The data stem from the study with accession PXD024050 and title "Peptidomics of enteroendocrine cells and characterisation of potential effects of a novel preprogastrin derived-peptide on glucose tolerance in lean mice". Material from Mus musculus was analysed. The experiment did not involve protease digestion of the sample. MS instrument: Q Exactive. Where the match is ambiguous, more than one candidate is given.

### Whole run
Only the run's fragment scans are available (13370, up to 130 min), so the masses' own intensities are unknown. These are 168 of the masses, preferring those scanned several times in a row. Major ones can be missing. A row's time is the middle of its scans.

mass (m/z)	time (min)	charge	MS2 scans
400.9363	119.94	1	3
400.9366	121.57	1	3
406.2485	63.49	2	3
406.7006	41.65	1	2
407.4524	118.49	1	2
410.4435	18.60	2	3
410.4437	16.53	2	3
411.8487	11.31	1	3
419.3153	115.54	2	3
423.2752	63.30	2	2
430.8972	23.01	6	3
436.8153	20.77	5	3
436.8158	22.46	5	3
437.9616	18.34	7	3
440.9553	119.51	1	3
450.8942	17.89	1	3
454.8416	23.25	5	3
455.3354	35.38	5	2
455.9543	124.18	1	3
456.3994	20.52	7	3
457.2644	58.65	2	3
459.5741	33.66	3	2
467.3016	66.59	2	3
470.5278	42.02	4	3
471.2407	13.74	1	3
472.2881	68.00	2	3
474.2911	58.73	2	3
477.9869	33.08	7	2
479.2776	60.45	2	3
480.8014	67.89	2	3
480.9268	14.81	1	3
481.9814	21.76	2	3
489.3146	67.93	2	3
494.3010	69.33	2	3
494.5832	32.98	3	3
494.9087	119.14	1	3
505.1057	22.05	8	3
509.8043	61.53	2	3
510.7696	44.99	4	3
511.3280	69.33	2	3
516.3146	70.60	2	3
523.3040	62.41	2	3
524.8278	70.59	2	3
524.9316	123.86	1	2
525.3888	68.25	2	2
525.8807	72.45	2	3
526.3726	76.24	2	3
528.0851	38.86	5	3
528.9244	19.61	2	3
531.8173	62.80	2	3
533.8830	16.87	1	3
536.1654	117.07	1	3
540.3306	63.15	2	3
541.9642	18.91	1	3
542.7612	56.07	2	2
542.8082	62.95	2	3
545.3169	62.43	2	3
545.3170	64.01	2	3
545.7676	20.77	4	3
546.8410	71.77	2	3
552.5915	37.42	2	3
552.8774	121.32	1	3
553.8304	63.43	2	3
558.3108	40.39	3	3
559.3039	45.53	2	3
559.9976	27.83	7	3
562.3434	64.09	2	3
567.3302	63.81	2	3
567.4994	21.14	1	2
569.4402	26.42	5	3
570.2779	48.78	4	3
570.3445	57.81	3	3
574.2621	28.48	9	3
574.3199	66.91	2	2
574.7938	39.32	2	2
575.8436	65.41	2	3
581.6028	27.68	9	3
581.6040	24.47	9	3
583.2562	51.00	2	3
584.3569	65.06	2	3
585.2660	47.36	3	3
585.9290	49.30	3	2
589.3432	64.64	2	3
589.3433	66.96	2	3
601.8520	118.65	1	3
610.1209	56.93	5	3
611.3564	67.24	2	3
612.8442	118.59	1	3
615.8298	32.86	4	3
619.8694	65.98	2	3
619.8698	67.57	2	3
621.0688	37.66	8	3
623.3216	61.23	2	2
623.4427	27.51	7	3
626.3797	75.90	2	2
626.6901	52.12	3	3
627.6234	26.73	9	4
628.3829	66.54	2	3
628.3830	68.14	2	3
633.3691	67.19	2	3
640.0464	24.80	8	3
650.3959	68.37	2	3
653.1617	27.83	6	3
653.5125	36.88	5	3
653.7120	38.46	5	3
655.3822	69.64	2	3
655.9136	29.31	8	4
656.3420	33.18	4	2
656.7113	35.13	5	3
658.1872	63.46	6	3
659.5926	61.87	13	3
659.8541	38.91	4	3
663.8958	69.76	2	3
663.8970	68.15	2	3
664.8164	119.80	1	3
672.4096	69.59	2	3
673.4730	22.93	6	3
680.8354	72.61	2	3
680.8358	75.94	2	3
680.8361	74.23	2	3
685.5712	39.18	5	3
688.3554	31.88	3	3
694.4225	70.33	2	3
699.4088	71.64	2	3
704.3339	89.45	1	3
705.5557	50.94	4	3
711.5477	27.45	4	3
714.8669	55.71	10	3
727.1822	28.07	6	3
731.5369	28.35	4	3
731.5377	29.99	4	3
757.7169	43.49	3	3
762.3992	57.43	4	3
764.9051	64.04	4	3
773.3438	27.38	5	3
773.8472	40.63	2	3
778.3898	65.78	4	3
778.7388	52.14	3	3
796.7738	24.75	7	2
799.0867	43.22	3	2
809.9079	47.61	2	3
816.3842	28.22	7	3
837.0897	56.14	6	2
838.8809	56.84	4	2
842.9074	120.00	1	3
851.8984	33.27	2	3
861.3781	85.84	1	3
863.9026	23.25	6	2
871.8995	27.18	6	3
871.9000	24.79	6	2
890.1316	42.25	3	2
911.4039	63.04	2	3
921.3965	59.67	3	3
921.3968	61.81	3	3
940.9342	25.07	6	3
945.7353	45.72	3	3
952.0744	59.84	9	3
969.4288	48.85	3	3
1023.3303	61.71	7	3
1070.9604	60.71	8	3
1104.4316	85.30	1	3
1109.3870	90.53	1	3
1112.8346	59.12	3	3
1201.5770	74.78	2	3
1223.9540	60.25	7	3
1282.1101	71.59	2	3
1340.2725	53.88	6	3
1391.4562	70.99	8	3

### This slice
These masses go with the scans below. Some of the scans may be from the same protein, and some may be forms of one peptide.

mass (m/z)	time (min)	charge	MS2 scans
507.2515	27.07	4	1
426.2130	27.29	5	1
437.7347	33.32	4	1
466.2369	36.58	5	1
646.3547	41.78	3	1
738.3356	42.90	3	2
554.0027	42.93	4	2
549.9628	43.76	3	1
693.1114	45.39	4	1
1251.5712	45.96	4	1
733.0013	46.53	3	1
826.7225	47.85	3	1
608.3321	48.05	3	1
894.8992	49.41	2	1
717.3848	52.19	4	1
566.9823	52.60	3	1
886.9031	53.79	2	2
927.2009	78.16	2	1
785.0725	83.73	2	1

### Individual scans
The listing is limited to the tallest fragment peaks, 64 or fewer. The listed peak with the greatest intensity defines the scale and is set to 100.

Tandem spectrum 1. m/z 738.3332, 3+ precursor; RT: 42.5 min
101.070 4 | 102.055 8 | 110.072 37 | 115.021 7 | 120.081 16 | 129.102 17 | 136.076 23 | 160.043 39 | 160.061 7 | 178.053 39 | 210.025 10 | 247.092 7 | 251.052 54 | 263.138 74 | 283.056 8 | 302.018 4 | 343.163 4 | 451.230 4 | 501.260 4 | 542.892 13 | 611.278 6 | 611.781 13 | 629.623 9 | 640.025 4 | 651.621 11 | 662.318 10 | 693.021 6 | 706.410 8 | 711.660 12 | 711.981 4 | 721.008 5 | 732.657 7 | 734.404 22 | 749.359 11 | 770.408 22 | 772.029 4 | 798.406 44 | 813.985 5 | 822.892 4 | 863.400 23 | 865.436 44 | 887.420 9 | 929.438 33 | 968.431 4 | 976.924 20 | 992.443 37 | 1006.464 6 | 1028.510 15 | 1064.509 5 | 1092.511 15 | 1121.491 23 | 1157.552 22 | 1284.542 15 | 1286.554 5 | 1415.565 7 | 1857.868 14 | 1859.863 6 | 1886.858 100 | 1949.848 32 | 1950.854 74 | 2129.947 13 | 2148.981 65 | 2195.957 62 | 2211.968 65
Best hit: HM(ox)RFPLMYEENSRENPF, 98%
Source protein: Secretogranin-2 (Scg2, Q03517)
Matched peaks:
101.070 4 ? | 102.055 8 imm(E) | 110.072 37 imm(H) | 115.021 7 ? | 120.081 16 imm(F) | 129.102 17 ? | 136.076 23 imm(Y) | 160.043 39 ? | 160.061 7 ? | 178.053 39 ? | 210.025 10 ? | 247.092 7 ? | 251.052 54 ? | 263.138 74 y2 | 283.056 8 ? | 302.018 4 ? | 343.163 4 b5^2+ | 451.230 4 ? | 501.260 4 ? | 542.892 13 ? | 611.278 6 b9^2+ | 611.781 13 ? | 629.623 9 ? | 640.025 4 ? | 651.621 11 ? | 662.318 10 y5 | 693.021 6 ? | 706.410 8 ? | 711.660 12 ? | 711.981 4 ? | 721.008 5 ? | 732.657 7 parent-NH3^3+ | 734.404 22 b6-CH4SO | 749.359 11 y6 | 770.408 22 a6 | 772.029 4 ? | 798.406 44 b6 | 813.985 5 ? | 822.892 4 ? | 863.400 23 y7 | 865.436 44 ? | 887.420 9 ? | 929.438 33 b7 | 968.431 4 ? | 976.924 20 ? | 992.443 37 y8 | 1006.464 6 ? | 1028.510 15 b8-CH4SO | 1064.509 5 a8 | 1092.511 15 b8 | 1121.491 23 y9 | 1157.552 22 b9-CH4SO | 1284.542 15 y10 | 1286.554 5 ? | 1415.565 7 y11 | 1857.868 14 ? | 1859.863 6 ? | 1886.858 100 b15-CH4SO | 1949.848 32 ? | 1950.854 74 b15 | 2129.947 13 ? | 2148.981 65 ? | 2195.957 62 ? | 2211.968 65 ?

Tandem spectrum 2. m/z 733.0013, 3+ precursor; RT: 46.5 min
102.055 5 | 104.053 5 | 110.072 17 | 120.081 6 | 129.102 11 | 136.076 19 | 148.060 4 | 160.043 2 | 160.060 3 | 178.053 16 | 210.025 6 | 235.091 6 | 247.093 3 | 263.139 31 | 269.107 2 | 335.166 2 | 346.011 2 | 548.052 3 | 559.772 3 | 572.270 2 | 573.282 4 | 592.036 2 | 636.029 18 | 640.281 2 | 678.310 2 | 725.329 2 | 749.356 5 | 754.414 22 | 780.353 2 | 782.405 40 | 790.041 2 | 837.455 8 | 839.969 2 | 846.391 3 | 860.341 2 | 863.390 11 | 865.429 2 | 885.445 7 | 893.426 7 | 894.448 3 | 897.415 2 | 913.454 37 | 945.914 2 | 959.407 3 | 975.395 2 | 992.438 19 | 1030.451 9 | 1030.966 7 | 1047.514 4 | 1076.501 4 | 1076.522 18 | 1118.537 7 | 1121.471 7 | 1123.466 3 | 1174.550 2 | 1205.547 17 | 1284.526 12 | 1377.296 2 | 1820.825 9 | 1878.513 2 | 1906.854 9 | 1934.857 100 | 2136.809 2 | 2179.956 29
Relative to scan 1, the neutral mass is about 16.00 Da lighter. Shared peaks include scan 1's y2, y6, y7, y8, y9 and y10. Moved by the same mass, divided by the ion's charge: scan 1's b5^2+ to 335.166, b6 to 782.405, b7 to 913.454, b8 to 1076.522, b15 to 1934.857.
Best hit: HMRFPLMYEENSRENPF, 99%
Source protein: Secretogranin-2 (Scg2, Q03517)
Matched peaks:
102.055 5 imm(E) | 104.053 5 imm(M) | 110.072 17 imm(H) | 120.081 6 imm(F) | 129.102 11 ? | 136.076 19 imm(Y) | 148.060 4 ? | 160.043 2 ? | 160.060 3 ? | 178.053 16 ? | 210.025 6 ? | 235.091 6 ? | 247.093 3 ? | 263.139 31 y2 | 269.107 2 b2 | 335.166 2 b5^2+ | 346.011 2 ? | 548.052 3 ? | 559.772 3 ? | 572.270 2 b4 | 573.282 4 ? | 592.036 2 ? | 636.029 18 ? | 640.281 2 ? | 678.310 2 ? | 725.329 2 ? | 749.356 5 y6 | 754.414 22 a6 | 780.353 2 ? | 782.405 40 b6 | 790.041 2 ? | 837.455 8 ? | 839.969 2 ? | 846.391 3 b13^2+ | 860.341 2 ? | 863.390 11 y7 | 865.429 2 ? | 885.445 7 ? | 893.426 7 ? | 894.448 3 ? | 897.415 2 ? | 913.454 37 b7 | 945.914 2 ? | 959.407 3 b15-NH3^2+ | 975.395 2 ? | 992.438 19 y8 | 1030.451 9 ? | 1030.966 7 ? | 1047.514 4 ? | 1076.501 4 ? | 1076.522 18 b8 | 1118.537 7 ? | 1121.471 7 y9 | 1123.466 3 ? | 1174.550 2 ? | 1205.547 17 b9 | 1284.526 12 y10 | 1377.296 2 ? | 1820.825 9 b14 | 1878.513 2 ? | 1906.854 9 a15 | 1934.857 100 b15 | 2136.809 2 ? | 2179.956 29 ?

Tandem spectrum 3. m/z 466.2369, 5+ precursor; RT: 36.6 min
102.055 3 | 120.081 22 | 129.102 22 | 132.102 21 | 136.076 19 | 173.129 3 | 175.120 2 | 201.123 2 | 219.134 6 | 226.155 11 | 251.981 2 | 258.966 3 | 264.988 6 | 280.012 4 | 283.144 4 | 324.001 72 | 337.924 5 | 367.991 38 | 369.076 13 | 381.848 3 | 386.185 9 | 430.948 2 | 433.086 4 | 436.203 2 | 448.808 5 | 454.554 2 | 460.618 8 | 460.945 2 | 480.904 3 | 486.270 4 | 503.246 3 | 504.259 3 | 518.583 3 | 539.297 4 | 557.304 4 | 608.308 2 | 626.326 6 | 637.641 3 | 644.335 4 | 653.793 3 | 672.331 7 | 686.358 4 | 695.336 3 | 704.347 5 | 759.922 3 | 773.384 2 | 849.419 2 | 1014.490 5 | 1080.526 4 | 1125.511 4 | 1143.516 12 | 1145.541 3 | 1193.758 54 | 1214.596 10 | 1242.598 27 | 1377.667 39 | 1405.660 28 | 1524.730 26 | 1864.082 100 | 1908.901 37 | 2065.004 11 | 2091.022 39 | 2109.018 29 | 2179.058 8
Best hit: PKC(cam)PKC(cam)DKEVYFAERVTSL, 98%
Source protein: Cysteine-rich protein 1 (Crip1, P63254)
Matched peaks:
102.055 3 imm(E) | 120.081 22 imm(F) | 129.102 22 ? | 132.102 21 y1 | 136.076 19 imm(Y) | 173.129 3 ? | 175.120 2 ? | 201.123 2 y2-H2O | 219.134 6 y2 | 226.155 11 b2 | 251.981 2 ? | 258.966 3 ? | 264.988 6 ? | 280.012 4 ? | 283.144 4 ? | 324.001 72 ? | 337.924 5 ? | 367.991 38 ? | 369.076 13 ? | 381.848 3 b9^3+ | 386.185 9 b3 | 430.948 2 ? | 433.086 4 ? | 436.203 2 ? | 448.808 5 ? | 454.554 2 ? | 460.618 8 ? | 460.945 2 ? | 480.904 3 ? | 486.270 4 internal ERVT | 503.246 3 ? | 504.259 3 internal FAER | 518.583 3 ? | 539.297 4 ? | 557.304 4 ? | 608.308 2 ? | 626.326 6 ? | 637.641 3 ? | 644.335 4 ? | 653.793 3 ? | 672.331 7 ? | 686.358 4 ? | 695.336 3 ? | 704.347 5 ? | 759.922 3 ? | 773.384 2 ? | 849.419 2 ? | 1014.490 5 b8 | 1080.526 4 ? | 1125.511 4 b9-H2O | 1143.516 12 ? | 1145.541 3 ? | 1193.758 54 ? | 1214.596 10 a10 | 1242.598 27 b10 | 1377.667 39 a11 | 1405.660 28 b11 | 1524.730 26 ? | 1864.082 100 ? | 1908.901 37 b15 | 2065.004 11 ? | 2091.022 39 b17-H2O | 2109.018 29 b17 | 2179.058 8 ?

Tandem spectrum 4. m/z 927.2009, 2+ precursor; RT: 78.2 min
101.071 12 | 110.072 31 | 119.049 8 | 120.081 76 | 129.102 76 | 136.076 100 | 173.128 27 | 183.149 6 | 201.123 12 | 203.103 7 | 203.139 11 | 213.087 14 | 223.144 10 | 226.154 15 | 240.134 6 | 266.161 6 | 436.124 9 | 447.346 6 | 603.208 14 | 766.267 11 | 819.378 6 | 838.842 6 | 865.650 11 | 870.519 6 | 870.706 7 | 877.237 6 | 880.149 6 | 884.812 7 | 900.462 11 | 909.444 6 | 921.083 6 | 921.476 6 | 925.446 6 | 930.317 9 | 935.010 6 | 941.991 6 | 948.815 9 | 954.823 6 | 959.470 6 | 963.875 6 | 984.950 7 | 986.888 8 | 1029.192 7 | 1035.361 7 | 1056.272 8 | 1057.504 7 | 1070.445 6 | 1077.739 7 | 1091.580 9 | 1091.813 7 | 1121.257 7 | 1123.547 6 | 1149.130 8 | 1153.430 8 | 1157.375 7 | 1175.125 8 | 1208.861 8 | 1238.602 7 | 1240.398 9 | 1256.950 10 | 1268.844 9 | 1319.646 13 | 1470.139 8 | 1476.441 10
Best hit: unknown

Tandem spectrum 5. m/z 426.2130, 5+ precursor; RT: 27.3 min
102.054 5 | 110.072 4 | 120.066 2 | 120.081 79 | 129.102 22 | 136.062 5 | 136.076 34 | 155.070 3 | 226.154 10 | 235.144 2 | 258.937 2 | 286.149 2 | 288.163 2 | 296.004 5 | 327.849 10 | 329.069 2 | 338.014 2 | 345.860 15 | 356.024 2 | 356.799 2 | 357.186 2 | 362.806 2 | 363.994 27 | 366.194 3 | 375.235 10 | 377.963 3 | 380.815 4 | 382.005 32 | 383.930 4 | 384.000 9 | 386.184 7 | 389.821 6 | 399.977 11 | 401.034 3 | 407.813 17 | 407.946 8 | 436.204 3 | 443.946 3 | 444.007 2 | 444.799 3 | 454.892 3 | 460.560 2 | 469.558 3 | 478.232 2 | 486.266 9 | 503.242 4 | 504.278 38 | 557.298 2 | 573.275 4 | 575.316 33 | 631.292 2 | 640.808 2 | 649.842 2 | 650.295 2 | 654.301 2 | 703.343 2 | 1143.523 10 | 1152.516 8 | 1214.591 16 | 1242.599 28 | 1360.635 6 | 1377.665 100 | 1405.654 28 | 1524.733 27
Against scan 3, the neutral mass is about 200.12 Da lighter. The peaks in common include scan 3's b2, b3, b10 and b11.
Best hit: PKC(cam)PKC(cam)DKEVYFAERVT, 98%
Source protein: Cysteine-rich protein 1 (Crip1, P63254)
Matched peaks:
102.054 5 y1-H2O | 110.072 4 ? | 120.066 2 y1 | 120.081 79 imm(F) | 129.102 22 ? | 136.062 5 ? | 136.076 34 imm(Y) | 155.070 3 ? | 226.154 10 b2 | 235.144 2 ? | 258.937 2 ? | 286.149 2 internal ER | 288.163 2 y5^2+ | 296.004 5 ? | 327.849 10 ? | 329.069 2 ? | 338.014 2 ? | 345.860 15 ? | 356.024 2 ? | 356.799 2 ? | 357.186 2 internal AER | 362.806 2 ? | 363.994 27 ? | 366.194 3 ? | 375.235 10 y3 | 377.963 3 ? | 380.815 4 ? | 382.005 32 ? | 383.930 4 ? | 384.000 9 ? | 386.184 7 b3 | 389.821 6 ? | 399.977 11 ? | 401.034 3 ? | 407.813 17 ? | 407.946 8 ? | 436.204 3 ? | 443.946 3 ? | 444.007 2 ? | 444.799 3 ? | 454.892 3 ? | 460.560 2 ? | 469.558 3 ? | 478.232 2 ? | 486.266 9 y4-H2O | 503.242 4 ? | 504.278 38 y4 | 557.298 2 y5-H2O | 573.275 4 ? | 575.316 33 y5 | 631.292 2 ? | 640.808 2 ? | 649.842 2 ? | 650.295 2 ? | 654.301 2 ? | 703.343 2 b11^2+ | 1143.523 10 b9 | 1152.516 8 ? | 1214.591 16 ? | 1242.599 28 b10 | 1360.635 6 ? | 1377.665 100 a11 | 1405.654 28 b11 | 1524.733 27 ?

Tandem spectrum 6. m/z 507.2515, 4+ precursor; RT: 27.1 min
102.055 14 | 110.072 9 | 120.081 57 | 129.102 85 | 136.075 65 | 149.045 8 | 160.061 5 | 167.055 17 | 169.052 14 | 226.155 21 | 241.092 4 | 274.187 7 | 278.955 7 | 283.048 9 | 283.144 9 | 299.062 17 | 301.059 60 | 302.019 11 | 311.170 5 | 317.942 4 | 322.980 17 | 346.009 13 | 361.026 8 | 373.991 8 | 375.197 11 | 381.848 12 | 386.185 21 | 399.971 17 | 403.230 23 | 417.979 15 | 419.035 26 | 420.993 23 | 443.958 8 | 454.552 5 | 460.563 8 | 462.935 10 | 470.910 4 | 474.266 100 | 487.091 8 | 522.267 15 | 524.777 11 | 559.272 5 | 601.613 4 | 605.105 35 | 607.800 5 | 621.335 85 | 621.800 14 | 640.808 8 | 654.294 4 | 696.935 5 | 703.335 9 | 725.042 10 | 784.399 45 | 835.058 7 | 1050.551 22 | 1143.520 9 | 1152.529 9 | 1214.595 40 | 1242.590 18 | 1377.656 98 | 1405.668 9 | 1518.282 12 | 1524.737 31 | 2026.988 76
Compared with scan 5, this peptide measures about 101.05 Da lighter. Recurring here: scan 5's b2, b3, b9, b10, b11 and b11^2+. Shifted by that mass: scan 5's y3 to 274.187 (y2 here), y4 to 403.230 (y3 here), y5 to 474.266 (y4 here).
Best hit: PKC(cam)PKC(cam)DKEVYFAERV, 95%
Source protein: Cysteine-rich protein 1 (Crip1, P63254)
Matched peaks:
102.055 14 imm(E) | 110.072 9 ? | 120.081 57 imm(F) | 129.102 85 ? | 136.075 65 imm(Y) | 149.045 8 ? | 160.061 5 ? | 167.055 17 ? | 169.052 14 ? | 226.155 21 b2 | 241.092 4 ? | 274.187 7 y2 | 278.955 7 ? | 283.048 9 ? | 283.144 9 ? | 299.062 17 ? | 301.059 60 ? | 302.019 11 ? | 311.170 5 y5^2+ | 317.942 4 ? | 322.980 17 ? | 346.009 13 ? | 361.026 8 ? | 373.991 8 ? | 375.197 11 ? | 381.848 12 b9^3+ | 386.185 21 b3 | 399.971 17 ? | 403.230 23 y3 | 417.979 15 ? | 419.035 26 ? | 420.993 23 ? | 443.958 8 ? | 454.552 5 ? | 460.563 8 ? | 462.935 10 ? | 470.910 4 ? | 474.266 100 y4 | 487.091 8 ? | 522.267 15 ? | 524.777 11 ? | 559.272 5 ? | 601.613 4 ? | 605.105 35 ? | 607.800 5 ? | 621.335 85 y5 | 621.800 14 b10^2+ | 640.808 8 ? | 654.294 4 ? | 696.935 5 ? | 703.335 9 b11^2+ | 725.042 10 ? | 784.399 45 y6 | 835.058 7 ? | 1050.551 22 ? | 1143.520 9 b9 | 1152.529 9 ? | 1214.595 40 a10 | 1242.590 18 b10 | 1377.656 98 a11 | 1405.668 9 b11 | 1518.282 12 ? | 1524.737 31 ? | 2026.988 76 ?

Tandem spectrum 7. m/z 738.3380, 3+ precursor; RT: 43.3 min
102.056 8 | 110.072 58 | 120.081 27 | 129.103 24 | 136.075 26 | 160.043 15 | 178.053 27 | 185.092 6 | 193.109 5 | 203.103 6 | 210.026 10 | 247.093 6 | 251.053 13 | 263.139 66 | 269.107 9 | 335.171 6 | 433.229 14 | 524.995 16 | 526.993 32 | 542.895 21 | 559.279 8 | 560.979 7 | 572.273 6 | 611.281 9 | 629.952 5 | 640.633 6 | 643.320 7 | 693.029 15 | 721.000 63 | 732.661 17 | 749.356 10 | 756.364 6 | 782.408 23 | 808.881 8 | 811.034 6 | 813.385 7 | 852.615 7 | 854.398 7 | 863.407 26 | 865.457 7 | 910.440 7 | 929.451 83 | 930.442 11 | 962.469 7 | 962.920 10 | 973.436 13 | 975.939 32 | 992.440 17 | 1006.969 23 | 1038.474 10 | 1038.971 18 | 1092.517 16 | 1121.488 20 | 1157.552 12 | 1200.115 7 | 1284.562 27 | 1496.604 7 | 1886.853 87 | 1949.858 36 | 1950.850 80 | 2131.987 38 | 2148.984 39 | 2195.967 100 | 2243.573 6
Same precursor as scan 1. A modification may sit on another residue here, which would move the fragments between the two sites. The peaks in common include that scan's b9^2+, b15, y2, y6, y7, y8, y9 and y10.
Best hit: HMRFPLM(ox)YEENSRENPF, 99%
Source protein: Secretogranin-2 (Scg2, Q03517)
Matched peaks:
102.056 8 imm(E) | 110.072 58 imm(H) | 120.081 27 imm(F) | 129.103 24 ? | 136.075 26 imm(Y) | 160.043 15 ? | 178.053 27 ? | 185.092 6 ? | 193.109 5 ? | 203.103 6 ? | 210.026 10 ? | 247.093 6 ? | 251.053 13 ? | 263.139 66 y2 | 269.107 9 b2 | 335.171 6 b5^2+ | 433.229 14 ? | 524.995 16 ? | 526.993 32 ? | 542.895 21 ? | 559.279 8 ? | 560.979 7 ? | 572.273 6 b4 | 611.281 9 b9^2+ | 629.952 5 ? | 640.633 6 ? | 643.320 7 ? | 693.029 15 ? | 721.000 63 ? | 732.661 17 parent-NH3^3+ | 749.356 10 y6 | 756.364 6 ? | 782.408 23 b6 | 808.881 8 ? | 811.034 6 ? | 813.385 7 ? | 852.615 7 ? | 854.398 7 b13^2+ | 863.407 26 y7 | 865.457 7 b7-CH4SO | 910.440 7 ? | 929.451 83 b7 | 930.442 11 ? | 962.469 7 ? | 962.920 10 ? | 973.436 13 ? | 975.939 32 b15^2+ | 992.440 17 y8 | 1006.969 23 ? | 1038.474 10 y16^2+ | 1038.971 18 y16^2+ 13C | 1092.517 16 b8 | 1121.488 20 y9 | 1157.552 12 b9-CH4SO | 1200.115 7 ? | 1284.562 27 y10 | 1496.604 7 ? | 1886.853 87 b15-CH4SO | 1949.858 36 ? | 1950.850 80 b15 | 2131.987 38 ? | 2148.984 39 ? | 2195.967 100 ? | 2243.573 6 ?

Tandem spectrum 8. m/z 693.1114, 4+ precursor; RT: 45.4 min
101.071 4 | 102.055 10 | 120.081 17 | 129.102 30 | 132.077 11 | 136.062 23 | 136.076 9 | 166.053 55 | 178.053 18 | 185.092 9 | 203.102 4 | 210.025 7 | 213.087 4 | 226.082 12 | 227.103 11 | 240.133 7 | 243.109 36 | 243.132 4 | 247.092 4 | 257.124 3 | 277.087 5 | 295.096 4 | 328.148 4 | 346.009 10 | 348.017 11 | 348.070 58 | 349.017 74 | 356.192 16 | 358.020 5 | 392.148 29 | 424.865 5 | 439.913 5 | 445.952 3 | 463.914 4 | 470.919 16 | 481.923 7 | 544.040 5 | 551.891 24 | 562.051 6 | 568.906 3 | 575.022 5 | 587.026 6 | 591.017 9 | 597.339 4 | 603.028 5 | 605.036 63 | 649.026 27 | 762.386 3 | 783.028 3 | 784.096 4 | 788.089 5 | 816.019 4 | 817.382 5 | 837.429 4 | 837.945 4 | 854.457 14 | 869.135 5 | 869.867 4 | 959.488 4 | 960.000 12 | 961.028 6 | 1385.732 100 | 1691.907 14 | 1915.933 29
Best hit: NQLLQKEPDLRLENVQKFPSPEM(ox), 90%
Source protein: Secretogranin-2 (Scg2, Q03517)
Matched peaks:
101.071 4 imm(Q) | 102.055 10 imm(E) | 120.081 17 imm(F) | 129.102 30 ? | 132.077 11 ? | 136.062 23 ? | 136.076 9 ? | 166.053 55 y1 | 178.053 18 ? | 185.092 9 ? | 203.102 4 ? | 210.025 7 ? | 213.087 4 ? | 226.082 12 b2-NH3 | 227.103 11 ? | 240.133 7 ? | 243.109 36 b2 | 243.132 4 ? | 247.092 4 ? | 257.124 3 ? | 277.087 5 y2-H2O | 295.096 4 y2 | 328.148 4 y3-CH4SO | 346.009 10 ? | 348.017 11 ? | 348.070 58 ? | 349.017 74 ? | 356.192 16 b3 | 358.020 5 ? | 392.148 29 y3 | 424.865 5 ? | 439.913 5 ? | 445.952 3 ? | 463.914 4 ? | 470.919 16 ? | 481.923 7 ? | 544.040 5 ? | 551.891 24 ? | 562.051 6 ? | 568.906 3 ? | 575.022 5 ? | 587.026 6 ? | 591.017 9 ? | 597.339 4 b5 | 603.028 5 ? | 605.036 63 ? | 649.026 27 ? | 762.386 3 ? | 783.028 3 ? | 784.096 4 ? | 788.089 5 ? | 816.019 4 ? | 817.382 5 ? | 837.429 4 ? | 837.945 4 b14-NH3^2+ | 854.457 14 ? | 869.135 5 ? | 869.867 4 ? | 959.488 4 ? | 960.000 12 ? | 961.028 6 ? | 1385.732 100 ? | 1691.907 14 b14 | 1915.933 29 ?

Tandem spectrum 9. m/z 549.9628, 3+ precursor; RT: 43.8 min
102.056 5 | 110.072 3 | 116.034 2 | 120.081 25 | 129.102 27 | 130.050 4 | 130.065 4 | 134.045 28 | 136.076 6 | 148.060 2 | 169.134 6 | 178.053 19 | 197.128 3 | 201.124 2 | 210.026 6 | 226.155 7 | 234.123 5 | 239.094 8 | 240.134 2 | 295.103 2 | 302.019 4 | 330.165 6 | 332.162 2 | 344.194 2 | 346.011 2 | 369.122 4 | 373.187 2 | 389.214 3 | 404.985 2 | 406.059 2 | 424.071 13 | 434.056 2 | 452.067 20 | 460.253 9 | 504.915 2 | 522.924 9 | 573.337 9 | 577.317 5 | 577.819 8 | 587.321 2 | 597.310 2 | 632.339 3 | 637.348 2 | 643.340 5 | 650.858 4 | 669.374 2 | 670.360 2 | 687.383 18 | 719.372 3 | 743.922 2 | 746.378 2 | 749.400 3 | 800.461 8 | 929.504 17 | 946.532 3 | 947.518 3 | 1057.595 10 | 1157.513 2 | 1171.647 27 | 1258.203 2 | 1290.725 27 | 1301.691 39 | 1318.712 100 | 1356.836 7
Best hit: KPYALNLEKNFPVD, 99%
Source protein: Secretogranin-2 (Scg2, Q03517)
Matched peaks:
102.056 5 imm(E) | 110.072 3 ? | 116.034 2 y1-H2O | 120.081 25 imm(F) | 129.102 27 ? | 130.050 4 ? | 130.065 4 ? | 134.045 28 y1 | 136.076 6 imm(Y) | 148.060 2 ? | 169.134 6 internal PV-CO | 178.053 19 ? | 197.128 3 internal PV | 201.124 2 ? | 210.026 6 ? | 226.155 7 b2 | 234.123 5 ? | 239.094 8 ? | 240.134 2 ? | 295.103 2 ? | 302.019 4 ? | 330.165 6 y3 | 332.162 2 internal PYA | 344.194 2 b6^2+ | 346.011 2 ? | 369.122 4 ? | 373.187 2 ? | 389.214 3 b3 | 404.985 2 ? | 406.059 2 ? | 424.071 13 ? | 434.056 2 ? | 452.067 20 ? | 460.253 9 b4 | 504.915 2 ? | 522.924 9 ? | 573.337 9 b5 | 577.317 5 b10-H2O^2+ | 577.819 8 b10-NH3^2+ | 587.321 2 ? | 597.310 2 ? | 632.339 3 ? | 637.348 2 ? | 643.340 5 ? | 650.858 4 b11-H2O^2+ | 669.374 2 b6-H2O | 670.360 2 b6-NH3 | 687.383 18 b6 | 719.372 3 y6 | 743.922 2 ? | 746.378 2 ? | 749.400 3 b13-NH3^2+ | 800.461 8 b7 | 929.504 17 b8 | 946.532 3 ? | 947.518 3 ? | 1057.595 10 b9 | 1157.513 2 ? | 1171.647 27 b10 | 1258.203 2 ? | 1290.725 27 ? | 1301.691 39 b11-NH3 | 1318.712 100 b11 | 1356.836 7 ?

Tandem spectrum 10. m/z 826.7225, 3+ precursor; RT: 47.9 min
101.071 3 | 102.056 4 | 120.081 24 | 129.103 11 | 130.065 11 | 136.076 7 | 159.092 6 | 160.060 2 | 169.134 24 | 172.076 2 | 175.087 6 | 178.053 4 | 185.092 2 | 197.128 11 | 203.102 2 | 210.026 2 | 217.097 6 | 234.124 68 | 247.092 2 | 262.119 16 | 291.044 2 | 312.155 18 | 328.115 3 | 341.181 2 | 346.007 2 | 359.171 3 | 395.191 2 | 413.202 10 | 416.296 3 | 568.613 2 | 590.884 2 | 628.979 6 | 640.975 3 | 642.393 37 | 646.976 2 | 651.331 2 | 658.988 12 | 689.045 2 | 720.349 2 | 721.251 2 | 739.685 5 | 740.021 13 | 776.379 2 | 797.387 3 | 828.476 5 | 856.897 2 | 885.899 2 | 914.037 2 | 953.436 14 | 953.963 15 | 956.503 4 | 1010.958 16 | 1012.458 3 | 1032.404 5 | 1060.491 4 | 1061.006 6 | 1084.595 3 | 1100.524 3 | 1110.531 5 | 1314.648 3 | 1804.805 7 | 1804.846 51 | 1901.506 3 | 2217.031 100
Best hit: NFPVDTPDDYETQQWPERKL, 90%
Source protein: Secretogranin-2 (Scg2, Q03517)
Matched peaks:
101.071 3 imm(Q) | 102.056 4 imm(E) | 120.081 24 imm(F) | 129.103 11 ? | 130.065 11 ? | 136.076 7 imm(Y) | 159.092 6 imm(W) | 160.060 2 ? | 169.134 24 internal PV-CO | 172.076 2 ? | 175.087 6 ? | 178.053 4 ? | 185.092 2 ? | 197.128 11 internal PV | 203.102 2 ? | 210.026 2 ? | 217.097 6 ? | 234.124 68 a2 | 247.092 2 ? | 262.119 16 b2 | 291.044 2 ? | 312.155 18 internal PVD | 328.115 3 internal PDD | 341.181 2 ? | 346.007 2 ? | 359.171 3 b3 | 395.191 2 ? | 413.202 10 internal PVDT | 416.296 3 y3 | 568.613 2 ? | 590.884 2 ? | 628.979 6 ? | 640.975 3 ? | 642.393 37 y5 | 646.976 2 ? | 651.331 2 ? | 658.988 12 ? | 689.045 2 ? | 720.349 2 ? | 721.251 2 ? | 739.685 5 y18^3+ | 740.021 13 ? | 776.379 2 ? | 797.387 3 ? | 828.476 5 y6 | 856.897 2 ? | 885.899 2 ? | 914.037 2 ? | 953.436 14 y15^2+ | 953.963 15 ? | 956.503 4 ? | 1010.958 16 y16^2+ | 1012.458 3 ? | 1032.404 5 ? | 1060.491 4 y17^2+ | 1061.006 6 ? | 1084.595 3 y8 | 1100.524 3 y18-NH3^2+ | 1110.531 5 ? | 1314.648 3 ? | 1804.805 7 ? | 1804.846 51 y14 | 1901.506 3 ? | 2217.031 100 y18

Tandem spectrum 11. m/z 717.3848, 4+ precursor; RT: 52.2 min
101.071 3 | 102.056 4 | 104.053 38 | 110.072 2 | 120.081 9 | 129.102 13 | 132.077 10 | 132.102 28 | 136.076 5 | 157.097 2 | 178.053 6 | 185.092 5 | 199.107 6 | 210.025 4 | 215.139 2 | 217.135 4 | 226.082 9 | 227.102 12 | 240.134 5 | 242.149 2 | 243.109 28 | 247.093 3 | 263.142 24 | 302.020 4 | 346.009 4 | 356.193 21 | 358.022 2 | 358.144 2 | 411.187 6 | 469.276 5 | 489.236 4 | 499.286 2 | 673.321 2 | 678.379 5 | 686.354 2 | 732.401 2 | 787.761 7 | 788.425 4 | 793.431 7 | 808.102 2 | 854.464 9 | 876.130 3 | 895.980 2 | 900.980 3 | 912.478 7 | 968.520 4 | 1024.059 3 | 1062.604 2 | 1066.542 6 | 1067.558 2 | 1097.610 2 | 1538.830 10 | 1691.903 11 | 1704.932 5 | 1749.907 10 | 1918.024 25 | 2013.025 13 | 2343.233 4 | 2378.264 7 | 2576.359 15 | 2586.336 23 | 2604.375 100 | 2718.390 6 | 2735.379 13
Against scan 8, this peptide measures about 97.09 Da heavier. The peaks in common include that scan's b2, b3 and b14. Shifted by that mass: scan 8's y1 to 263.142 (y2 here), y3 to 489.236 (y4 here).
Best hit: NQLLQKEPDLRLENVQKFPSPEMI, 99%
Source protein: Secretogranin-2 (Scg2, Q03517)
Matched peaks:
101.071 3 imm(Q) | 102.056 4 imm(E) | 104.053 38 imm(M) | 110.072 2 ? | 120.081 9 imm(F) | 129.102 13 ? | 132.077 10 ? | 132.102 28 y1 | 136.076 5 ? | 157.097 2 internal PS-CO | 178.053 6 ? | 185.092 5 internal PS | 199.107 6 internal EP-CO | 210.025 4 ? | 215.139 2 ? | 217.135 4 ? | 226.082 9 b2-NH3 | 227.102 12 internal EP | 240.134 5 ? | 242.149 2 internal QL | 243.109 28 b2 | 247.093 3 ? | 263.142 24 y2 | 302.020 4 ? | 346.009 4 ? | 356.193 21 b3 | 358.022 2 ? | 358.144 2 internal PEM | 411.187 6 internal PSPE | 469.276 5 b4 | 489.236 4 y4 | 499.286 2 internal LQKE | 673.321 2 y6 | 678.379 5 ? | 686.354 2 ? | 732.401 2 ? | 787.761 7 ? | 788.425 4 ? | 793.431 7 b20^3+ | 808.102 2 ? | 854.464 9 b7 | 876.130 3 ? | 895.980 2 b15^2+ | 900.980 3 y15^2+ | 912.478 7 b23^3+ | 968.520 4 ? | 1024.059 3 b17^2+ | 1062.604 2 ? | 1066.542 6 b9 | 1067.558 2 ? | 1097.610 2 b18^2+ | 1538.830 10 ? | 1691.903 11 b14 | 1704.932 5 ? | 1749.907 10 ? | 1918.024 25 ? | 2013.025 13 y17 | 2343.233 4 ? | 2378.264 7 b20 | 2576.359 15 ? | 2586.336 23 b22-H2O | 2604.375 100 b22 | 2718.390 6 b23-NH3 | 2735.379 13 b23

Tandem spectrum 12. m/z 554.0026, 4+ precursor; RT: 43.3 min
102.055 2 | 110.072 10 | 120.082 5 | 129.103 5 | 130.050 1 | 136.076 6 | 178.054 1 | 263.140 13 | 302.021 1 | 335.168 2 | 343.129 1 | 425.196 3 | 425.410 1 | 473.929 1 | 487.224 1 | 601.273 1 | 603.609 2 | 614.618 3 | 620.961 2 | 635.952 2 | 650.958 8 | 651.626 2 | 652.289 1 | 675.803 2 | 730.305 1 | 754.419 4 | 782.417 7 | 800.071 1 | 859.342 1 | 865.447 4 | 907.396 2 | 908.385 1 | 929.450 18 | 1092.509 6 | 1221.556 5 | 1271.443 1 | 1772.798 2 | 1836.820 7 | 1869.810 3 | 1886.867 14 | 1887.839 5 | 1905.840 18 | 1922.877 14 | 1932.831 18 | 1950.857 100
The same neutral mass as scan 1, in a different charge state. A modification may sit on another residue here, which would move the fragments between the two sites. The peaks in common include that scan's b7, b8, b15 and y2.
Best hit: HMRFPLM(ox)YEENSRENPF, 95%
Source protein: Secretogranin-2 (Scg2, Q03517)
Matched peaks:
102.055 2 imm(E) | 110.072 10 imm(H) | 120.082 5 imm(F) | 129.103 5 ? | 130.050 1 ? | 136.076 6 imm(Y) | 178.054 1 ? | 263.140 13 y2 | 302.021 1 ? | 335.168 2 b5^2+ | 343.129 1 ? | 425.196 3 ? | 425.410 1 ? | 473.929 1 ? | 487.224 1 internal ENSR | 601.273 1 ? | 603.609 2 ? | 614.618 3 ? | 620.961 2 ? | 635.952 2 ? | 650.958 8 b15^3+ | 651.626 2 ? | 652.289 1 ? | 675.803 2 b10^2+ | 730.305 1 ? | 754.419 4 a6 | 782.417 7 b6 | 800.071 1 ? | 859.342 1 ? | 865.447 4 b7-CH4SO | 907.396 2 ? | 908.385 1 ? | 929.450 18 b7 | 1092.509 6 b8 | 1221.556 5 b9 | 1271.443 1 ? | 1772.798 2 ? | 1836.820 7 b14 | 1869.810 3 ? | 1886.867 14 b15-CH4SO | 1887.839 5 ? | 1905.840 18 ? | 1922.877 14 a15 | 1932.831 18 ? | 1950.857 100 b15

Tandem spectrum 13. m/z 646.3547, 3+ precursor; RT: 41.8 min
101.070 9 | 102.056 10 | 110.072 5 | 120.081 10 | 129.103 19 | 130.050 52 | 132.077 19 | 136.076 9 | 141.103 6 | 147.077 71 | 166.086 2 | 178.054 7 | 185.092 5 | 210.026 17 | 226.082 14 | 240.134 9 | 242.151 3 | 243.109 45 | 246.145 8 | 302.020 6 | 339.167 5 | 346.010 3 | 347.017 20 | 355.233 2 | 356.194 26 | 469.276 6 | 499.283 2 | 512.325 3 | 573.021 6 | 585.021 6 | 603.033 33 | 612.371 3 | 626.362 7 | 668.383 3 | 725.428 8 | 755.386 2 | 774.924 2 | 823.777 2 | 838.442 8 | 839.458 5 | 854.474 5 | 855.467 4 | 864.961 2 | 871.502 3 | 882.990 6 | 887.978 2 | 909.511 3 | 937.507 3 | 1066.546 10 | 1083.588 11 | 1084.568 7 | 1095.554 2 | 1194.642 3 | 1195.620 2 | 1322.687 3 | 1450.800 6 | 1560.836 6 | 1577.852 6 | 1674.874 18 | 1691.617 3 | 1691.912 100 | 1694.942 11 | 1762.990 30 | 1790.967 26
Compared with scan 11, this peptide measures about 929.47 Da lighter. The peaks in common include scan 11's b2, b3, b4, b7, b9 and b14.
Best hit: NQLLQKEPDLRLENVQ, 99%
Source protein: Secretogranin-2 (Scg2, Q03517)
Matched peaks:
101.070 9 imm(Q) | 102.056 10 imm(E) | 110.072 5 ? | 120.081 10 ? | 129.103 19 ? | 130.050 52 y1-NH3 | 132.077 19 ? | 136.076 9 ? | 141.103 6 ? | 147.077 71 y1 | 166.086 2 ? | 178.054 7 ? | 185.092 5 ? | 210.026 17 ? | 226.082 14 b2-NH3 | 240.134 9 ? | 242.151 3 internal QL | 243.109 45 b2 | 246.145 8 y2 | 302.020 6 ? | 339.167 5 b3-NH3 | 346.010 3 ? | 347.017 20 ? | 355.233 2 internal QLL | 356.194 26 b3 | 469.276 6 b4 | 499.283 2 ? | 512.325 3 ? | 573.021 6 ? | 585.021 6 ? | 603.033 33 ? | 612.371 3 ? | 626.362 7 ? | 668.383 3 b11^2+ | 725.428 8 b6 | 755.386 2 ? | 774.924 2 ? | 823.777 2 ? | 838.442 8 ? | 839.458 5 y14-NH3^2+ | 854.474 5 b7 | 855.467 4 ? | 864.961 2 ? | 871.502 3 y7 | 882.990 6 ? | 887.978 2 ? | 909.511 3 ? | 937.507 3 ? | 1066.546 10 b9 | 1083.588 11 y9 | 1084.568 7 ? | 1095.554 2 ? | 1194.642 3 ? | 1195.620 2 ? | 1322.687 3 y11-H2O | 1450.800 6 ? | 1560.836 6 b13-NH3 | 1577.852 6 b13 | 1674.874 18 b14-NH3 | 1691.617 3 ? | 1691.912 100 b14 | 1694.942 11 y14 | 1762.990 30 a15 | 1790.967 26 b15

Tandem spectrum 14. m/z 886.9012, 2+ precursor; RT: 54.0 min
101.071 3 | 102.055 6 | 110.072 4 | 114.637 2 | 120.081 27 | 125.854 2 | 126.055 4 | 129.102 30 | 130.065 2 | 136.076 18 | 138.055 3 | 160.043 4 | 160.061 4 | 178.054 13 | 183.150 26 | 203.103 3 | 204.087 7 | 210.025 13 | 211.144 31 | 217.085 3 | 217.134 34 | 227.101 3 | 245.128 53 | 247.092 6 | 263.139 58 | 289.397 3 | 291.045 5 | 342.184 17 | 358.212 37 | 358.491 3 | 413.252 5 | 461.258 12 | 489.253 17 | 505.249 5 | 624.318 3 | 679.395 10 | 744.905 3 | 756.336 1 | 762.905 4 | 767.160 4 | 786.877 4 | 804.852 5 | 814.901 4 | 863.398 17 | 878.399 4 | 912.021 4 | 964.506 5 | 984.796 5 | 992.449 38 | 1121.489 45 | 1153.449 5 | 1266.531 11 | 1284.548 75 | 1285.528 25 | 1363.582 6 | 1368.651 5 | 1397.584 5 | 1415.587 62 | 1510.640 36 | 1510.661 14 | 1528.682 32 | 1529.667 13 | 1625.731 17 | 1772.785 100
Against scan 2, the neutral mass is about 424.19 Da lighter. Recurring here: scan 2's y2, y7, y8, y9 and y10. Moved by the same mass: that scan's b6 to 358.212 (b3 here), b7 to 489.253 (b4 here), b15 to 1510.661 (b12 here).
Best hit: FPLMYEENSRENPF, 99%
Source protein: Secretogranin-2 (Scg2, Q03517)
Matched peaks:
101.071 3 ? | 102.055 6 imm(E) | 110.072 4 ? | 114.637 2 ? | 120.081 27 imm(F) | 125.854 2 ? | 126.055 4 ? | 129.102 30 ? | 130.065 2 ? | 136.076 18 imm(Y) | 138.055 3 ? | 160.043 4 ? | 160.061 4 ? | 178.054 13 ? | 183.150 26 internal PL-CO | 203.103 3 ? | 204.087 7 ? | 210.025 13 ? | 211.144 31 internal PL | 217.085 3 ? | 217.134 34 a2 | 227.101 3 ? | 245.128 53 b2 | 247.092 6 ? | 263.139 58 y2 | 289.397 3 ? | 291.045 5 ? | 342.184 17 internal PLM | 358.212 37 b3 | 358.491 3 ? | 413.252 5 ? | 461.258 12 a4 | 489.253 17 b4 | 505.249 5 internal PLMY | 624.318 3 ? | 679.395 10 ? | 744.905 3 ? | 756.336 1 ? | 762.905 4 ? | 767.160 4 ? | 786.877 4 ? | 804.852 5 y13-NH3^2+ | 814.901 4 ? | 863.398 17 y7 | 878.399 4 ? | 912.021 4 ? | 964.506 5 ? | 984.796 5 ? | 992.449 38 y8 | 1121.489 45 y9 | 1153.449 5 ? | 1266.531 11 y10-H2O | 1284.548 75 y10 | 1285.528 25 ? | 1363.582 6 ? | 1368.651 5 ? | 1397.584 5 y11-H2O | 1415.587 62 y11 | 1510.640 36 ? | 1510.661 14 b12 | 1528.682 32 y12 | 1529.667 13 ? | 1625.731 17 y13 | 1772.785 100 parent

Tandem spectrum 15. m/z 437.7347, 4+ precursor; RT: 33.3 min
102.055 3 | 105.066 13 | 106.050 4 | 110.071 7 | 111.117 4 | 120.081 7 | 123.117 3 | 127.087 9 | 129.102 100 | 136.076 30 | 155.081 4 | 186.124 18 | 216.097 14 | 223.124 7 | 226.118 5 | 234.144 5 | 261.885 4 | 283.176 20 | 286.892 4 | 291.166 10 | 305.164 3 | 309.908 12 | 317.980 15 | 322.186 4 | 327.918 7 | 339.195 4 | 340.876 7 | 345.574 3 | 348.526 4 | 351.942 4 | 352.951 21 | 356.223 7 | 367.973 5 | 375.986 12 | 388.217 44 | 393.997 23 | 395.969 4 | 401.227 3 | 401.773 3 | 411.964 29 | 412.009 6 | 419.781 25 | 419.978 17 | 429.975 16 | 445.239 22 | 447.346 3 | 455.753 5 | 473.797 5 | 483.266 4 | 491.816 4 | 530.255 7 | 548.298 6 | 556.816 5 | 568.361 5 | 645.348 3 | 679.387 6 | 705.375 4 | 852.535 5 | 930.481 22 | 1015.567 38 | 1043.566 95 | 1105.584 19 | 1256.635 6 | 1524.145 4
Best hit: SQDKALMRLPYGPGKS, 99%
Source protein: Secretogranin-2 (Scg2, Q03517)
Matched peaks:
102.055 3 ? | 105.066 13 ? | 106.050 4 y1 | 110.071 7 ? | 111.117 4 ? | 120.081 7 ? | 123.117 3 ? | 127.087 9 ? | 129.102 100 ? | 136.076 30 imm(Y) | 155.081 4 ? | 186.124 18 ? | 216.097 14 b2 | 223.124 7 y5^2+ | 226.118 5 ? | 234.144 5 y2 | 261.885 4 ? | 283.176 20 internal PGK | 286.892 4 ? | 291.166 10 y3 | 305.164 3 ? | 309.908 12 ? | 317.980 15 ? | 322.186 4 ? | 327.918 7 ? | 339.195 4 ? | 340.876 7 ? | 345.574 3 ? | 348.526 4 b9^3+ | 351.942 4 ? | 352.951 21 ? | 356.223 7 ? | 367.973 5 ? | 375.986 12 ? | 388.217 44 y4 | 393.997 23 ? | 395.969 4 ? | 401.227 3 ? | 401.773 3 ? | 411.964 29 ? | 412.009 6 ? | 419.781 25 ? | 419.978 17 ? | 429.975 16 ? | 445.239 22 y5 | 447.346 3 ? | 455.753 5 ? | 473.797 5 ? | 483.266 4 ? | 491.816 4 ? | 530.255 7 b5 | 548.298 6 b15^3+ | 556.816 5 ? | 568.361 5 ? | 645.348 3 y12^2+ | 679.387 6 ? | 705.375 4 ? | 852.535 5 ? | 930.481 22 b8 | 1015.567 38 a9 | 1043.566 95 b9 | 1105.584 19 y10 | 1256.635 6 ? | 1524.145 4 ?

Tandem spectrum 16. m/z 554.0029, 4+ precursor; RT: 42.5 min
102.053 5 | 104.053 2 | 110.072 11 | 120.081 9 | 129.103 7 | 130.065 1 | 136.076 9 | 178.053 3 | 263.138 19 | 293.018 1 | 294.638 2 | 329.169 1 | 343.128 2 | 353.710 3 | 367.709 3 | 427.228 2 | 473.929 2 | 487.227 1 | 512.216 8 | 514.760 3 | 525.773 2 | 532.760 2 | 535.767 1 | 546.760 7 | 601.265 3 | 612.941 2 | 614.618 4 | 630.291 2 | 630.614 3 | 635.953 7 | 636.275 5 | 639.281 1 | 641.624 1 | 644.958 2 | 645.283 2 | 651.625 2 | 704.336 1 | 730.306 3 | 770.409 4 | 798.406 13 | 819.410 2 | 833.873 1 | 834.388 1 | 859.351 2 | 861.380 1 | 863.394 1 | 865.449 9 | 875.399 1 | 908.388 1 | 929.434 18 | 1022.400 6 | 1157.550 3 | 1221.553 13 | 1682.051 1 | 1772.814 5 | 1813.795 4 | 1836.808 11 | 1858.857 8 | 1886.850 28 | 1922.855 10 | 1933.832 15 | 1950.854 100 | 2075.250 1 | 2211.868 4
Same precursor as scan 12. A modification may sit on another residue here, which would move the fragments between the two sites. The peaks in common include scan 12's b9, b14, b15 and y2.
Best hit: HM(ox)RFPLMYEENSRENPF, 98%
Source protein: Secretogranin-2 (Scg2, Q03517)
Matched peaks:
102.053 5 imm(E) | 104.053 2 imm(M) | 110.072 11 imm(H) | 120.081 9 imm(F) | 129.103 7 ? | 130.065 1 ? | 136.076 9 imm(Y) | 178.053 3 ? | 263.138 19 y2 | 293.018 1 ? | 294.638 2 b4^2+ | 329.169 1 ? | 343.128 2 ? | 353.710 3 ? | 367.709 3 ? | 427.228 2 ? | 473.929 2 ? | 487.227 1 internal ENSR | 512.216 8 ? | 514.760 3 ? | 525.773 2 ? | 532.760 2 ? | 535.767 1 ? | 546.760 7 b8^2+ | 601.265 3 ? | 612.941 2 b14^3+ | 614.618 4 ? | 630.291 2 ? | 630.614 3 ? | 635.953 7 ? | 636.275 5 ? | 639.281 1 ? | 641.624 1 ? | 644.958 2 ? | 645.283 2 ? | 651.625 2 ? | 704.336 1 ? | 730.306 3 ? | 770.409 4 a6 | 798.406 13 b6 | 819.410 2 ? | 833.873 1 ? | 834.388 1 ? | 859.351 2 ? | 861.380 1 ? | 863.394 1 y7 | 865.449 9 b7-CH4SO | 875.399 1 ? | 908.388 1 ? | 929.434 18 ? | 1022.400 6 ? | 1157.550 3 b9-CH4SO | 1221.553 13 b9 | 1682.051 1 ? | 1772.814 5 b14-CH4SO | 1813.795 4 ? | 1836.808 11 b14 | 1858.857 8 ? | 1886.850 28 b15-CH4SO | 1922.855 10 a15 | 1933.832 15 b15-NH3 | 1950.854 100 b15 | 2075.250 1 ? | 2211.868 4 ?

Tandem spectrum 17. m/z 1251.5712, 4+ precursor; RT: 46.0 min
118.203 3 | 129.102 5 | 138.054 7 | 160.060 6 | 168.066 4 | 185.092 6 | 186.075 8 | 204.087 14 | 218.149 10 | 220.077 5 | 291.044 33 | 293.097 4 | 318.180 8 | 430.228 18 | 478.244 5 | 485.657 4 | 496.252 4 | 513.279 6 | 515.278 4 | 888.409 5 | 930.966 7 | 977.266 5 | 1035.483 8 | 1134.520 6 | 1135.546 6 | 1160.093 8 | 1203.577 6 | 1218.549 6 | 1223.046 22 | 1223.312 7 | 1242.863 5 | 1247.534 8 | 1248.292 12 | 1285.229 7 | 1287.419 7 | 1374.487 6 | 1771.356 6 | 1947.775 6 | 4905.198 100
Best hit: unassigned

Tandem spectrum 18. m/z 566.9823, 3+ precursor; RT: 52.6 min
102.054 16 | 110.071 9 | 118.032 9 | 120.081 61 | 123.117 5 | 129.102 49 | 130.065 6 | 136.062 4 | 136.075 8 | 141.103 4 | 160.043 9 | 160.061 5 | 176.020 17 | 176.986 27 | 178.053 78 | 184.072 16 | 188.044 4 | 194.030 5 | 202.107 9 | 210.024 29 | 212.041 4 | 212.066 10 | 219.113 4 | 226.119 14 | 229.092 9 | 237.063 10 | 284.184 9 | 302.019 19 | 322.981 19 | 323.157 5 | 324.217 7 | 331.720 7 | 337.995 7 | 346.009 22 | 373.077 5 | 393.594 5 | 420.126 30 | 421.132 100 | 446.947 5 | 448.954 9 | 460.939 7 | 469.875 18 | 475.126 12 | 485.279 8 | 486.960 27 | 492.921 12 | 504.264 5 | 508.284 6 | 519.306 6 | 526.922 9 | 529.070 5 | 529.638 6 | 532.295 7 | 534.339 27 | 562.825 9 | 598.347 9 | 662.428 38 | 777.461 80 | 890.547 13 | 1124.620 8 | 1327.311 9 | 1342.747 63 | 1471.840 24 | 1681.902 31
Best hit: NNKFASFIDKVRFL, 99%
Source protein: Keratin, type II cytoskeletal 8 (Krt8, P11679) (or a close relative)
Matched peaks:
102.054 16 ? | 110.071 9 ? | 118.032 9 ? | 120.081 61 imm(F) | 123.117 5 ? | 129.102 49 ? | 130.065 6 ? | 136.062 4 ? | 136.075 8 ? | 141.103 4 ? | 160.043 9 ? | 160.061 5 ? | 176.020 17 ? | 176.986 27 ? | 178.053 78 ? | 184.072 16 ? | 188.044 4 ? | 194.030 5 ? | 202.107 9 ? | 210.024 29 ? | 212.041 4 ? | 212.066 10 b2-NH3 | 219.113 4 ? | 226.119 14 ? | 229.092 9 b2 | 237.063 10 ? | 284.184 9 ? | 302.019 19 ? | 322.981 19 ? | 323.157 5 b6-NH3^2+ | 324.217 7 ? | 331.720 7 y5^2+ | 337.995 7 ? | 346.009 22 ? | 373.077 5 ? | 393.594 5 ? | 420.126 30 ? | 421.132 100 ? | 446.947 5 ? | 448.954 9 ? | 460.939 7 ? | 469.875 18 ? | 475.126 12 ? | 485.279 8 ? | 486.960 27 ? | 492.921 12 ? | 504.264 5 b4 | 508.284 6 ? | 519.306 6 y8^2+ | 526.922 9 ? | 529.070 5 ? | 529.638 6 ? | 532.295 7 ? | 534.339 27 y4 | 562.825 9 y9^2+ | 598.347 9 y10^2+ | 662.428 38 y5 | 777.461 80 y6 | 890.547 13 y7 | 1124.620 8 ? | 1327.311 9 ? | 1342.747 63 y11 | 1471.840 24 ? | 1681.902 31 ?

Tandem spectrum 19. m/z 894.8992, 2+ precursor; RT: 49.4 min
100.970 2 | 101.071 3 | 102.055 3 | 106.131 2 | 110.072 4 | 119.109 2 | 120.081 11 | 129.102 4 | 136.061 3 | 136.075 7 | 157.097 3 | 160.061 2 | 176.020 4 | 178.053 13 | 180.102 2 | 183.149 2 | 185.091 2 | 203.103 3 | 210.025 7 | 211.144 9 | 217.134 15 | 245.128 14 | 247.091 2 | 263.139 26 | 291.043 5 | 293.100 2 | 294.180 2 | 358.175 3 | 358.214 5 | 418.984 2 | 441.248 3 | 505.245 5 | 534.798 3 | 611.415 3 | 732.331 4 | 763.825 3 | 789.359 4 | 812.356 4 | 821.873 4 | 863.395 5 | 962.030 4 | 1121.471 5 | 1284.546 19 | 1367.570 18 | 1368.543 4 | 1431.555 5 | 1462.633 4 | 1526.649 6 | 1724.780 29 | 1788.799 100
Compared with scan 14, this peptide measures about 16.00 Da heavier. Shared peaks include scan 14's b2, b3, y2, y7, y9 and y10. Shifted by that mass: scan 14's b4 to 505.245, b12 to 1526.649.
Best hit: FPLM(ox)YEENSRENPF, 99%
Source protein: Secretogranin-2 (Scg2, Q03517)
Matched peaks:
100.970 2 ? | 101.071 3 ? | 102.055 3 imm(E) | 106.131 2 ? | 110.072 4 ? | 119.109 2 ? | 120.081 11 imm(F) | 129.102 4 ? | 136.061 3 ? | 136.075 7 imm(Y) | 157.097 3 ? | 160.061 2 ? | 176.020 4 ? | 178.053 13 ? | 180.102 2 ? | 183.149 2 ? | 185.091 2 ? | 203.103 3 ? | 210.025 7 ? | 211.144 9 ? | 217.134 15 a2 | 245.128 14 b2 | 247.091 2 ? | 263.139 26 y2 | 291.043 5 ? | 293.100 2 ? | 294.180 2 ? | 358.175 3 internal PLM(ox) | 358.214 5 b3 | 418.984 2 ? | 441.248 3 b4-CH4SO | 505.245 5 b4 | 534.798 3 ? | 611.415 3 ? | 732.331 4 y6-NH3 | 763.825 3 b12^2+ | 789.359 4 ? | 812.356 4 b13^2+ | 821.873 4 ? | 863.395 5 y7 | 962.030 4 ? | 1121.471 5 y9 | 1284.546 19 y10 | 1367.570 18 ? | 1368.543 4 ? | 1431.555 5 ? | 1462.633 4 ? | 1526.649 6 b12 | 1724.780 29 ? | 1788.799 100 ?

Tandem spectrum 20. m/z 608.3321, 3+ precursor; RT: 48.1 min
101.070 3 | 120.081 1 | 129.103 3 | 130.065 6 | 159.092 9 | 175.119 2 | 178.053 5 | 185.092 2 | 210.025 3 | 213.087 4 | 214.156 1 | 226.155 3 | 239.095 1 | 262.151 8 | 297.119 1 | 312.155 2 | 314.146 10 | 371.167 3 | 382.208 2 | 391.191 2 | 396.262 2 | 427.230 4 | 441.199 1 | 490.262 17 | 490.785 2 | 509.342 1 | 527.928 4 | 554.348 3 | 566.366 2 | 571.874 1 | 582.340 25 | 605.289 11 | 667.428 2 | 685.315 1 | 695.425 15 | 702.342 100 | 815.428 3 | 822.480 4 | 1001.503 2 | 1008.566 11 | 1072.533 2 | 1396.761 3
Best hit: ANQIPKVAWIPDVESR, 99%
Source protein: Secretogranin-2 (Scg2, Q03517)
Matched peaks:
101.070 3 imm(Q) | 120.081 1 ? | 129.103 3 ? | 130.065 6 ? | 159.092 9 imm(W) | 175.119 2 y1 | 178.053 5 ? | 185.092 2 internal PD-CO | 210.025 3 ? | 213.087 4 internal PD | 214.156 1 ? | 226.155 3 internal PK | 239.095 1 ? | 262.151 8 y2 | 297.119 1 b3-NH3 | 312.155 2 internal PDV | 314.146 10 b3 | 371.167 3 ? | 382.208 2 ? | 391.191 2 y3 | 396.262 2 internal PKVA | 427.230 4 b4 | 441.199 1 internal PDVE | 490.262 17 y4 | 490.785 2 ? | 509.342 1 ? | 527.928 4 ? | 554.348 3 ? | 566.366 2 ? | 571.874 1 ? | 582.340 25 internal PKVAW | 605.289 11 y5 | 667.428 2 ? | 685.315 1 y6-NH3 | 695.425 15 internal PKVAWI | 702.342 100 y6 | 815.428 3 y7 | 822.480 4 b8 | 1001.503 2 y8 | 1008.566 11 b9 | 1072.533 2 y9 | 1396.761 3 y12

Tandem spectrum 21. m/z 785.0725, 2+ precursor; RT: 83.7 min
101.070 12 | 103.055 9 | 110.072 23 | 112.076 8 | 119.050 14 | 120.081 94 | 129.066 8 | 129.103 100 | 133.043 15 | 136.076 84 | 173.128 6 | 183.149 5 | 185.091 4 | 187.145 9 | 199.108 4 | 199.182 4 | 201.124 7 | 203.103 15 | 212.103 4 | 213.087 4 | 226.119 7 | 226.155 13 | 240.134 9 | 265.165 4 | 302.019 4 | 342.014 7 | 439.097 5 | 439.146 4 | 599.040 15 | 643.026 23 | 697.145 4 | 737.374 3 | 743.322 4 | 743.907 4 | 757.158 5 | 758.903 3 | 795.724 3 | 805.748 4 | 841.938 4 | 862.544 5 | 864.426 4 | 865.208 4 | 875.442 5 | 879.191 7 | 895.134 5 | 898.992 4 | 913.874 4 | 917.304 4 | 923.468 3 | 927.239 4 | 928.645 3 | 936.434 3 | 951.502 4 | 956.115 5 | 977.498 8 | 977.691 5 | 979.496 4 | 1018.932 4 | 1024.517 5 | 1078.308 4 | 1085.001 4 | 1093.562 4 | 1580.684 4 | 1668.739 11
Best hit: no confident match

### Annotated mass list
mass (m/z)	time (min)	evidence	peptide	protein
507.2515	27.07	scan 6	PKC(cam)PKC(cam)DKEVYFAERV	Crip1
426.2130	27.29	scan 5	PKC(cam)PKC(cam)DKEVYFAERVT	Crip1
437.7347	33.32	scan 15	SQDKALMRLPYGPGKS	Scg2
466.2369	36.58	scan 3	PKC(cam)PKC(cam)DKEVYFAERVTSL	Crip1
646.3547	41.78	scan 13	NQLLQKEPDLRLENVQ	Scg2
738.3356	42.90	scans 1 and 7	HMRFPLM(ox)YEENSRENPF	Scg2
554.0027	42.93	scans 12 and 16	HM(ox)RFPLMYEENSRENPF	Scg2
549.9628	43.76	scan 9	KPYALNLEKNFPVD	Scg2
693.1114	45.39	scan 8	NQLLQKEPDLRLENVQKFPSPEM(ox)	Scg2
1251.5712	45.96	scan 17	no label	-
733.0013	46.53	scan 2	HMRFPLMYEENSRENPF	Scg2
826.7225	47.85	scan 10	NFPVDTPDDYETQQWPERKL	Scg2
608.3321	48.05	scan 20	ANQIPKVAWIPDVESR	Scg2
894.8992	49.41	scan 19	FPLM(ox)YEENSRENPF	Scg2
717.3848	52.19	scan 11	NQLLQKEPDLRLENVQKFPSPEMI	Scg2
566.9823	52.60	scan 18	NNKFASFIDKVRFL	Krt8 (or a close relative)
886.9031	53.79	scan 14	FPLMYEENSRENPF	Scg2
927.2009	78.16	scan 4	no label	-
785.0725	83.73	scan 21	no label	-

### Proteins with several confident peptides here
- Scans 1, 2, 7, 8, 9, 10, 11, 12, 13, 14, 15, 16, 19 and 20: 9 peptides of Secretogranin-2 (Scg2, Q03517). These scans cover residues 33-56, 135-163, 165-181, 460-475 and 477-492 of its 617 residues.
- Scans 3, 5 and 6: 3 peptides of Cysteine-rich protein 1 (Crip1, P63254). These scans cover residues 2-20 of its 77 residues.